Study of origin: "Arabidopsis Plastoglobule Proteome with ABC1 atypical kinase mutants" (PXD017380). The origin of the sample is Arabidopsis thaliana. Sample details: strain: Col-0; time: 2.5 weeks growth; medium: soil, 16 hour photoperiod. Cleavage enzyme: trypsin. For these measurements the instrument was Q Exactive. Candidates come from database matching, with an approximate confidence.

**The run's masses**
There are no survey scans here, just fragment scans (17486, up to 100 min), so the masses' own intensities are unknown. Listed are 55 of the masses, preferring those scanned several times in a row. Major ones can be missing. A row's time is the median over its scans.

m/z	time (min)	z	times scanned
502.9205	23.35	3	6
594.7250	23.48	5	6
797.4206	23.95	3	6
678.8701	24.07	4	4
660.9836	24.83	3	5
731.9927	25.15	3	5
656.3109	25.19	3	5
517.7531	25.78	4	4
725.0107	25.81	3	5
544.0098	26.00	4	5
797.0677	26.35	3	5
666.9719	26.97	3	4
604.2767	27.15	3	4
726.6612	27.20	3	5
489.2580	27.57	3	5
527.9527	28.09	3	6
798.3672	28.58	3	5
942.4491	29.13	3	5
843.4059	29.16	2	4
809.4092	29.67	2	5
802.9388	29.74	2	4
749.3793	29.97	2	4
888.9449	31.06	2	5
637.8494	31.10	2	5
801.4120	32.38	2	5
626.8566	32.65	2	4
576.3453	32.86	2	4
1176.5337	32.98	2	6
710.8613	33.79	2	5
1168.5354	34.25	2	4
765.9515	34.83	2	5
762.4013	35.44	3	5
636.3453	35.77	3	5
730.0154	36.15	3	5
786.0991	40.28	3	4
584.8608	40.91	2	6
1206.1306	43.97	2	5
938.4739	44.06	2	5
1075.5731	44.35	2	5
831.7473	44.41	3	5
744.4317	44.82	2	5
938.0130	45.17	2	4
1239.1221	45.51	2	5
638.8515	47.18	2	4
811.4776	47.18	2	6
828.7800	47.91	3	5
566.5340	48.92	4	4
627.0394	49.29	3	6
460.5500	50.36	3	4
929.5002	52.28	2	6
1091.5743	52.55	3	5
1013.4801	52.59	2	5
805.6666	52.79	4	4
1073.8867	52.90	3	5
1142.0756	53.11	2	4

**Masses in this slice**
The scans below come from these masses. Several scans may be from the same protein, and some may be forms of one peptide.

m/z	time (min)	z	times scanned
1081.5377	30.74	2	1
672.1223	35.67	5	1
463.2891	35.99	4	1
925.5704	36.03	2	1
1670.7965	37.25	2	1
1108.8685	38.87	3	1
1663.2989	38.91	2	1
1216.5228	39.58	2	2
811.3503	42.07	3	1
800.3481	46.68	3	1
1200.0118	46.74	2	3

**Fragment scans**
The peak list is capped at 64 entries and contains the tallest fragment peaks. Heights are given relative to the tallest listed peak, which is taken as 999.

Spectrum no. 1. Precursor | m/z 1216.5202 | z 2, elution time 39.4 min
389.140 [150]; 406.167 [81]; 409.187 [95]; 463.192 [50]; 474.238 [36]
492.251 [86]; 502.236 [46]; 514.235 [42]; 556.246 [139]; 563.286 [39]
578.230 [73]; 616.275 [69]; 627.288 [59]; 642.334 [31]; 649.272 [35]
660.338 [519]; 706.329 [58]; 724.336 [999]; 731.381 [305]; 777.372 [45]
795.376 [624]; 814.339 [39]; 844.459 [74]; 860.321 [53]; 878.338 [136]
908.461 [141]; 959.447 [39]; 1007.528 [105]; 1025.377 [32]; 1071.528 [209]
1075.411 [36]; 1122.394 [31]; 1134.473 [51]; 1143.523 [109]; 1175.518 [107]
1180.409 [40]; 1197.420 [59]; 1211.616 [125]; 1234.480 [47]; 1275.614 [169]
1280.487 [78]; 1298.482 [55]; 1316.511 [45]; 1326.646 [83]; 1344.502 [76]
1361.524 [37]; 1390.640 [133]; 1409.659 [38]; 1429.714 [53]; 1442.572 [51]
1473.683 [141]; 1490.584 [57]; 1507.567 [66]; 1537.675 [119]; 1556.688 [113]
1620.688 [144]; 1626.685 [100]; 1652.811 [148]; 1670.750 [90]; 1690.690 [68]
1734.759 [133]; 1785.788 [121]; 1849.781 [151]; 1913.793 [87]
Interpretation: QYNLDNM(diox)MDGFYIAPAFM(ox)DK (tentative, 45%); alternatively QYNLDNMM(diox)DGFYIAPAFM(ox)DK (tentative, 45%)
Ion assignments under the best match:
y4-CH4SO 492.251
b4-NH3 502.236
y4 556.246
y5-CH4SO 563.286
PAFM(ox)D internal 578.230
b5-H2O 616.275
y5 627.288
y6-CH4SO 660.338
y6-H2O 706.329
y6 724.336
y7-CH4SO 731.381
y7-H2O 777.372
y7 795.376
y8-CH4SO 844.459
y8 908.461
y9-CH4SO 1007.528
b8-NH3 1025.377
y9 1071.528
b10-NH3 1197.420
y11-CH4SO 1211.616
y11 1275.614
y12-CH4SO 1326.646
b11-NH3 1344.502
b11 1361.524
y12 1390.640
b12-NH3 1507.567
b14-H2O 1690.690
y15-CH4SO 1734.759
y16-CH4SO 1849.781
y16 1913.793

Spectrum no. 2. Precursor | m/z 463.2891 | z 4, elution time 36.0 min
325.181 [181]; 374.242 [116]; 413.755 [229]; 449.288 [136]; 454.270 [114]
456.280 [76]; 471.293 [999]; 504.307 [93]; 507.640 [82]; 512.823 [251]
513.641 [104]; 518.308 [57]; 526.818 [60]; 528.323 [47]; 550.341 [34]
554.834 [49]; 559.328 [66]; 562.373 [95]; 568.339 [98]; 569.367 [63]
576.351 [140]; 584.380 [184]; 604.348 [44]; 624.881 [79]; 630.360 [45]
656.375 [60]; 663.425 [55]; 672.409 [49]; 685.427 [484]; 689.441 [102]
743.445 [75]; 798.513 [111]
Interpretation: LVVHITKNFLTLPNIK (firm, 99%)
Ion assignments:
y3 374.242
b4 449.288
y4-NH3 454.270
y4 471.293
y13^3+ 513.641
b9-NH3^2+ 518.308
b9^2+ 526.818
b5 562.373
y5 584.380
b11-H2O^2+ 624.881
b6 663.425
y6 685.427
y7 798.513

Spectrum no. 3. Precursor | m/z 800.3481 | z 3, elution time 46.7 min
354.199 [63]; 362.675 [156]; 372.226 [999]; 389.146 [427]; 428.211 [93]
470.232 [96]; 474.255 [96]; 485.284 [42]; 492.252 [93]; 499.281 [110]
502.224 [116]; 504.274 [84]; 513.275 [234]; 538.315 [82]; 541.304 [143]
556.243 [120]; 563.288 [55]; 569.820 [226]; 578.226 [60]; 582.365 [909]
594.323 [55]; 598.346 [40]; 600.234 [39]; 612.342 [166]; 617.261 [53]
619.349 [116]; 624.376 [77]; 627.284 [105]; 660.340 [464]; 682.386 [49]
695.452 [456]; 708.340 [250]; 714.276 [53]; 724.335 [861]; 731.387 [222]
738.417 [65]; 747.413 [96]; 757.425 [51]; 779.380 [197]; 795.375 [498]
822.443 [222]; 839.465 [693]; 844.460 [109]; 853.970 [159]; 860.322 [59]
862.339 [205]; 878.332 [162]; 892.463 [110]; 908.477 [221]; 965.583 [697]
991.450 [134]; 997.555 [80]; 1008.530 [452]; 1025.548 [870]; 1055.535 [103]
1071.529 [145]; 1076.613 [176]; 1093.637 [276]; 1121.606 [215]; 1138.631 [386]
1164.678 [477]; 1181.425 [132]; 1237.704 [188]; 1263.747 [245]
Interpretation: (pyro)-QYNLDNM(ox)MDGFYIAPAFM(ox)DK (fair, 70%); alternatively (pyro)-QYNLDNMM(ox)DGFYIAPAFM(ox)DK (speculative, 15%)
Ion assignments under the best match:
y6^2+ 362.675
b3 389.146
b4 502.224
y4 556.243
PAFM(ox)D internal 578.226
b5-NH3 600.234
b5 617.261
y5 627.284
y6-CH4SO 660.340
b6-NH3 714.276
y6 724.335
y7 795.375
y8-CH4SO 844.460
b7-H2O 860.322
b7 878.332
y9 1071.529
b10 1181.425

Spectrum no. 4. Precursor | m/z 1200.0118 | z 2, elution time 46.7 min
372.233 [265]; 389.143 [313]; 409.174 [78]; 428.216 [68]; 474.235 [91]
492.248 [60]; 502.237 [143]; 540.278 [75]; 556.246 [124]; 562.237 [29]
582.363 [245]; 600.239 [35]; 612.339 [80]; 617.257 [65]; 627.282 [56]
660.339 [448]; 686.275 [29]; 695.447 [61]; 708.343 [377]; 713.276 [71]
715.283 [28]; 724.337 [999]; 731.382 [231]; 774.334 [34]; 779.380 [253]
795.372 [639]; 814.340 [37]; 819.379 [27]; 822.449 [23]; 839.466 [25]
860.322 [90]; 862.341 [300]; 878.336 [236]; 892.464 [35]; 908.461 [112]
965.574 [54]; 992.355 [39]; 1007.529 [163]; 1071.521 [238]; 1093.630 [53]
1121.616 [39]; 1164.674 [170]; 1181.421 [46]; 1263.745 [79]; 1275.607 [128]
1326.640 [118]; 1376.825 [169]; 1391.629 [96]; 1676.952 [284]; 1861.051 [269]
Interpretation: (pyro)-QYNLDNM(ox)MDGFYIAPAFM(ox)DK (good, 90%); alternatively (pyro)-QYNLDNMM(ox)DGFYIAPAFM(ox)DK (speculative, 5%)
Ion assignments under the best match:
b3 389.143
y3 409.174
a4 474.235
y4-CH4SO 492.248
b4 502.237
y4 556.246
b5-NH3 600.239
b5 617.257
y5 627.282
y6-CH4SO 660.339
b6-H2O 713.276
y6 724.337
y7 795.372
b7-CH4SO 814.340
b7-H2O 860.322
b7 878.336
y8 908.461
b8-NH3 992.355
y9 1071.521
b10 1181.421
y11 1275.607
y12-CH4SO 1326.640

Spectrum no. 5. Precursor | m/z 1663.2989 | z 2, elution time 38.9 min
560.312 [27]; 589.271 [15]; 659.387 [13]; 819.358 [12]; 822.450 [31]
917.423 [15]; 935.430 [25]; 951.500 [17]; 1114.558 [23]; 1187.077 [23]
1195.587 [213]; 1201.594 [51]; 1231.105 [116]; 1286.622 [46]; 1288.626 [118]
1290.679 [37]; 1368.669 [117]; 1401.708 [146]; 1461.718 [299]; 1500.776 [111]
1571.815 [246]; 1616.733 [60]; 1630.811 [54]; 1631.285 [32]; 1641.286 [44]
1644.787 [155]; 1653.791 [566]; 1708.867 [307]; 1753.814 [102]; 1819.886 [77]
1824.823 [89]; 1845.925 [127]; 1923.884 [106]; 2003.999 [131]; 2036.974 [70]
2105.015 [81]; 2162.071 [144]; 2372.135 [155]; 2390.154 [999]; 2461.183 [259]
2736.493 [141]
Interpretation: GMVDSVFQAPMGTGTHHAVLSSYEYVSQGLR isolated at M+1 (firm, 99%)
Ion assignments:
y5 560.312
b6 589.271
y6 659.387
y7 822.450
b9-H2O 917.423
b9 935.430
y8 951.500
y9 1114.558
y22-NH3^2+ 1187.077
y22^2+ 1195.587
y10 1201.594
y23^2+ 1231.105
y24-NH3^2+ 1286.622
y11 1288.626
y25^2+ 1368.669
y12 1401.708
y27^2+ 1461.718
y13 1500.776
y14 1571.815
b16 1616.733
precursor-H2O^2+ 1653.791
y15 1708.867
b18 1824.823
y16 1845.925
b19 1923.884
y18 2003.999
b20 2036.974
y20 2162.071
y22-H2O 2372.135
y22 2390.154
y23 2461.183

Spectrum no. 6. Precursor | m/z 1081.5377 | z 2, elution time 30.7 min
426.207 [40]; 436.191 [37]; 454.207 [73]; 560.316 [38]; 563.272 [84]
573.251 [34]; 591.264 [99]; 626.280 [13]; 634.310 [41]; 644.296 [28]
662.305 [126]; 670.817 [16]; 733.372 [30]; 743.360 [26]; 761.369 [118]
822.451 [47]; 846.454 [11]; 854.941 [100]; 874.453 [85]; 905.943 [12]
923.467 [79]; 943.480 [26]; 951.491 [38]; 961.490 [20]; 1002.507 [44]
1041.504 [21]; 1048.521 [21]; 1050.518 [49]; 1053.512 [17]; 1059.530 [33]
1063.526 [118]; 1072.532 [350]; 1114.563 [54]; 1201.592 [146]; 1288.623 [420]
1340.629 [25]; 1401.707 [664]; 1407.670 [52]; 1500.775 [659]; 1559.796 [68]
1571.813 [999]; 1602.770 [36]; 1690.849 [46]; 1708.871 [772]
Interpretation: GTGTHHAVLSSYEYVSQGLR (firm, 99%)
Ion assignments:
b5-H2O 436.191
b5 454.207
y5 560.316
a6 563.272
b6-H2O 573.251
b6 591.264
a7 634.310
b7-H2O 644.296
b7 662.305
b13^2+ 670.817
a8 733.372
b8-H2O 743.360
b8 761.369
y7 822.451
y15^2+ 854.941
b9 874.453
y16^2+ 923.467
b10-H2O 943.480
y8 951.491
b10 961.490
y18^2+ 1002.507
b11 1048.521
precursor-H2O^2+ 1072.532
y9 1114.563
y10 1201.592
y11 1288.623
b13 1340.629
y12 1401.707
y13 1500.775
y14 1571.813
b15 1602.770
y15-H2O 1690.849
y15 1708.871

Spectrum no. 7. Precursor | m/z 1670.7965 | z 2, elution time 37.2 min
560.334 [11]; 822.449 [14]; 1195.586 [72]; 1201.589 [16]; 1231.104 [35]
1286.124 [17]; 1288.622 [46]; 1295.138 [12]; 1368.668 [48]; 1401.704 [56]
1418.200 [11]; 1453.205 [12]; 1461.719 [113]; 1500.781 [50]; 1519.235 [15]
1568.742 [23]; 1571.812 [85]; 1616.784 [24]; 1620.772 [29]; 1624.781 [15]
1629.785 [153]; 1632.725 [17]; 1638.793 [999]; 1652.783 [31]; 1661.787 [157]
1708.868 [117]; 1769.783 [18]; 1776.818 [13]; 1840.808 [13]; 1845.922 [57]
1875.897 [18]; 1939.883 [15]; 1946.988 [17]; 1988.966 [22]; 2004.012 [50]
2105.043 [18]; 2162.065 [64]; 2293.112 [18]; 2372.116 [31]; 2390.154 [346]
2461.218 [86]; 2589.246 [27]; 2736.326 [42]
Compared with scan 6, the neutral mass is about 1178.52 Da heavier. The peaks in common include that scan's y7, y10, y11, y12, y13, y14 and y15. Moved by the same mass: scan 6's b5 to 1632.725 (b16 here), b6 to 1769.783 (b17 here), b7 to 1840.808 (b18 here), b8 to 1939.883 (b19 here), y9 to 2293.112 (y21 here).
Interpretation: GM(ox)VDSVFQAPMGTGTHHAVLSSYEYVSQGLR (firm, 99%)
Ion assignments:
y7 822.449
y22^2+ 1195.586
y10 1201.589
y23^2+ 1231.104
y24-H2O^2+ 1286.124
y11 1288.622
y24^2+ 1295.138
y25^2+ 1368.668
y12 1401.704
y26^2+ 1418.200
y27-NH3^2+ 1453.205
y27^2+ 1461.719
y13 1500.781
y28^2+ 1519.235
y14 1571.812
b16 1632.725
precursor-CH4SO^2+ 1638.793
precursor-H2O^2+ 1661.787
y15 1708.868
b17 1769.783
b18-CH4SO 1776.818
b18 1840.808
y16 1845.922
b19-CH4SO 1875.897
b19 1939.883
y17 1946.988
b20-CH4SO 1988.966
y18 2004.012
y19 2105.043
y20 2162.065
y21 2293.112
b23-H2O 2372.116
y22 2390.154
y23 2461.218
y24 2589.246
y25 2736.326

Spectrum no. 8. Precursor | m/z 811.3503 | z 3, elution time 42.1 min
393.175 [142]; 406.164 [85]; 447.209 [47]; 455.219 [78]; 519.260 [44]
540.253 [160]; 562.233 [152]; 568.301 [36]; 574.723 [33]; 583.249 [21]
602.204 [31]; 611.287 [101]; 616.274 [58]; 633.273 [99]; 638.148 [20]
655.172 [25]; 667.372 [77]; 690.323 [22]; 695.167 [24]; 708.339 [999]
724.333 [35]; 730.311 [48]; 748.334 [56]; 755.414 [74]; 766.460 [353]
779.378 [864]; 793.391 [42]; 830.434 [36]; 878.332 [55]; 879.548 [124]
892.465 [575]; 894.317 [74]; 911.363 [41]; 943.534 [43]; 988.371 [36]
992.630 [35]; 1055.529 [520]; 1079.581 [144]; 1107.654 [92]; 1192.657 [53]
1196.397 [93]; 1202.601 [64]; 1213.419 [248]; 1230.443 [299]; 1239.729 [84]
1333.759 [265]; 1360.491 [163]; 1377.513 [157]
Interpretation: QYNLDNM(diox)M(ox)DGFYIAPAFMDK (good, 90%)
Ion assignments:
PAFM internal 447.209
b4 519.260
y4 540.253
PAFMD internal 562.233
y5 611.287
b5-H2O 616.274
y6-H2O 690.323
y6 708.339
b6-H2O 730.311
b6 748.334
y7 779.378
y8 892.465
b7 911.363
y9 1055.529
y10 1202.601
b10-NH3 1213.419
b10 1230.443
b11-NH3 1360.491
b11 1377.513

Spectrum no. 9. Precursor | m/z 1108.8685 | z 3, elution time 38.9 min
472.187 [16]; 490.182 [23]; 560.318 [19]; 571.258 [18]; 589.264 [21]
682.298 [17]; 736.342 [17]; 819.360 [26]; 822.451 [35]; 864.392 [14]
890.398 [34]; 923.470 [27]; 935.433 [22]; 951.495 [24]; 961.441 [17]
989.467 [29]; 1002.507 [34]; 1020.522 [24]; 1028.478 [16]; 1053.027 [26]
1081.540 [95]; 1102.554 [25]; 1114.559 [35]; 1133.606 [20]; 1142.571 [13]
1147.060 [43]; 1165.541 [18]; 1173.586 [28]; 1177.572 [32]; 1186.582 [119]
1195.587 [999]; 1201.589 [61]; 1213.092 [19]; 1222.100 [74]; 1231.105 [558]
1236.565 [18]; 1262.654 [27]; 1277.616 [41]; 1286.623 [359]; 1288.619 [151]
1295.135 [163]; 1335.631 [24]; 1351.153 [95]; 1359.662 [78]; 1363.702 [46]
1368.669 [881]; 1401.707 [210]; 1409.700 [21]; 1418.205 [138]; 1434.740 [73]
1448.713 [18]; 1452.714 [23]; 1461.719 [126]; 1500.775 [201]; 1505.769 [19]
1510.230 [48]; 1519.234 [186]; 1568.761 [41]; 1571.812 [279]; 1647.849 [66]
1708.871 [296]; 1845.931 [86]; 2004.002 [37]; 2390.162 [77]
Relative to scan 7, the neutral mass is about 15.99 Da lighter. The peaks in common include that scan's y22, y22^2+, y23^2+, y24^2+, y25^2+, y26^2+, y27^2+ and y28^2+.
Interpretation: GMVDSVFQAPMGTGTHHAVLSSYEYVSQGLR (firm, 99%)
Ion assignments:
b5-H2O 472.187
y5 560.318
b6-H2O 571.258
b6 589.264
b7 736.342
y7 822.451
b8 864.392
y16^2+ 923.470
b9 935.433
y8 951.495
y18^2+ 1002.507
y19^2+ 1053.027
y20^2+ 1081.540
y9 1114.559
y21^2+ 1147.060
y22-H2O^2+ 1186.582
y22^2+ 1195.587
y10 1201.589
y23-H2O^2+ 1222.100
y23^2+ 1231.105
y24-NH3^2+ 1286.623
y11 1288.619
y24^2+ 1295.135
y25-H2O^2+ 1359.662
y25^2+ 1368.669
y12 1401.707
y26-NH3^2+ 1409.700
y26^2+ 1418.205
y27-H2O^2+ 1452.714
y27^2+ 1461.719
y13 1500.775
y28-H2O^2+ 1510.230
y28^2+ 1519.234
y29^2+ 1568.761
y14 1571.812
y15 1708.871
y16 1845.931
y18 2004.002
y22 2390.162

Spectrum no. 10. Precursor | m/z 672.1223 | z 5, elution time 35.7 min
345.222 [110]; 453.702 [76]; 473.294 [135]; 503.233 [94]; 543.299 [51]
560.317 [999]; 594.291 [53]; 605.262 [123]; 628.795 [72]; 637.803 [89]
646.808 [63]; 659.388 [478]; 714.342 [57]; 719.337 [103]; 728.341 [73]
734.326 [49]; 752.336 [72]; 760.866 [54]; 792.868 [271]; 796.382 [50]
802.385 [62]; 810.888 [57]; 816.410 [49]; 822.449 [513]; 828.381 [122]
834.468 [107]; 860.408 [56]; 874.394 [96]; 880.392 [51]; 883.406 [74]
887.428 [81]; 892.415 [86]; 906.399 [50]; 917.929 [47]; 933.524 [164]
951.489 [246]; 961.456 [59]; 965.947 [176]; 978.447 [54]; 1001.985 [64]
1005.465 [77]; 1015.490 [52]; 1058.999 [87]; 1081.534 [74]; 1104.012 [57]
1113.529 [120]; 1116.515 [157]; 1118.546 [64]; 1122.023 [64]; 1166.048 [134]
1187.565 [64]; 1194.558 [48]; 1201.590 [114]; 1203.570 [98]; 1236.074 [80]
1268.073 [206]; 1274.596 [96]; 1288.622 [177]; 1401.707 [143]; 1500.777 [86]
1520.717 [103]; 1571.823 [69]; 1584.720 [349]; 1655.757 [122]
Compared with scan 7, the neutral mass is about 16.00 Da heavier. The peaks in common include scan 7's y7, y10, y11, y12, y13 and y14.
Interpretation: GM(ox)VDSVFQAPM(ox)GTGTHHAVLSSYEYVSQGLR (firm, 99%)
Ion assignments:
y3 345.222
y5 560.317
b6 605.262
y6 659.388
b21^3+ 719.337
b7-H2O 734.326
b7 752.336
y7 822.449
b8 880.392
b9-CH4SO 887.428
y8 951.489
b19^2+ 978.447
y20^2+ 1081.534
b22^2+ 1122.023
b23-H2O^2+ 1194.558
y10 1201.590
b24^2+ 1268.073
y11 1288.622
y12 1401.707
y13 1500.777
y14 1571.823
b16-CH4SO 1584.720

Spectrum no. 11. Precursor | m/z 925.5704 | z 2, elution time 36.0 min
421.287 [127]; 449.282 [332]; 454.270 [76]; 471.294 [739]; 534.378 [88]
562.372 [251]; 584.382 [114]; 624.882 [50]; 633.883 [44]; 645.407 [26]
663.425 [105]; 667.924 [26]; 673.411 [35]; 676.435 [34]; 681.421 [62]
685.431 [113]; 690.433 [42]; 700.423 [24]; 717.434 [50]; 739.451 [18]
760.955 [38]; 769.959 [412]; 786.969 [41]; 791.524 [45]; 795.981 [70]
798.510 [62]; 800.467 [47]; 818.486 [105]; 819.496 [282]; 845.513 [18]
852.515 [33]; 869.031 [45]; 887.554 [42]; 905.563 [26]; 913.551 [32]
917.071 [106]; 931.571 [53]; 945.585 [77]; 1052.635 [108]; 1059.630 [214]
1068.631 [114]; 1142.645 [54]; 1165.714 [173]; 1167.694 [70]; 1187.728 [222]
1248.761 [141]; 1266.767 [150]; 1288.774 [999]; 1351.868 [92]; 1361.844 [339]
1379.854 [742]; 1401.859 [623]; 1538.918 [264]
The same neutral mass as scan 2, in a different charge state and at about the same time. Shared peaks include that scan's b5, b6, y4, y5, y6 and y7.
Interpretation: LVVHITKNFLTLPNIK (firm, 99%)
Ion assignments:
y4-NH3 454.270
y4 471.294
a5 534.378
b5 562.372
y5 584.382
b11-H2O^2+ 624.882
b11^2+ 633.883
b6-H2O 645.407
b6 663.425
b12-H2O^2+ 681.421
y6 685.431
b12^2+ 690.433
y13-H2O^2+ 760.955
y13^2+ 769.959
b14-H2O^2+ 786.969
b7 791.524
b14^2+ 795.981
y7 798.510
y14^2+ 819.496
b15^2+ 852.515
y15^2+ 869.031
b8-H2O 887.554
b8 905.563
precursor-NH3^2+ 917.071
y8 945.585
b9 1052.635
y9 1059.630
b10 1165.714
y10 1187.728
b11-H2O 1248.761
b11 1266.767
y11 1288.774
b12-H2O 1361.844
b12 1379.854
y12 1401.859
y13 1538.918

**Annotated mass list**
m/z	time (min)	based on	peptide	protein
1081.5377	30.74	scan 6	GTGTHHAVLSSYEYVSQGLR	RCA
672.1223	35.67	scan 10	GM(ox)VDSVFQAPM(ox)GTGTHHAVLSSYEYVSQGLR	RCA
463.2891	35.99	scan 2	LVVHITKNFLTLPNIK	RCA
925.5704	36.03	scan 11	LVVHITKNFLTLPNIK	RCA
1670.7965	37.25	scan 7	GM(ox)VDSVFQAPMGTGTHHAVLSSYEYVSQGLR	RCA
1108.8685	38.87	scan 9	GMVDSVFQAPMGTGTHHAVLSSYEYVSQGLR	RCA
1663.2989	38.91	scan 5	GMVDSVFQAPMGTGTHHAVLSSYEYVSQGLR isolated at M+1	RCA
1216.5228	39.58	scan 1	QYNLDNM(diox)MDGFYIAPAFM(ox)DK (site uncertain)	RCA
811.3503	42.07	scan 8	QYNLDNM(diox)M(ox)DGFYIAPAFMDK	RCA
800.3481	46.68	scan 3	(pyro)-QYNLDNM(ox)MDGFYIAPAFM(ox)DK (site uncertain)	RCA
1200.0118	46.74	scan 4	(pyro)-QYNLDNM(ox)MDGFYIAPAFM(ox)DK (site uncertain)	RCA

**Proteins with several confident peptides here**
- Scans 1, 2, 3, 4, 5, 6, 7, 8, 9, 10 and 11: 4 peptides of Ribulose bisphosphate carboxylase/oxygenase activase, chloroplastic (RCA, P10896). These scans cover residues 90-156 of its 474 residues.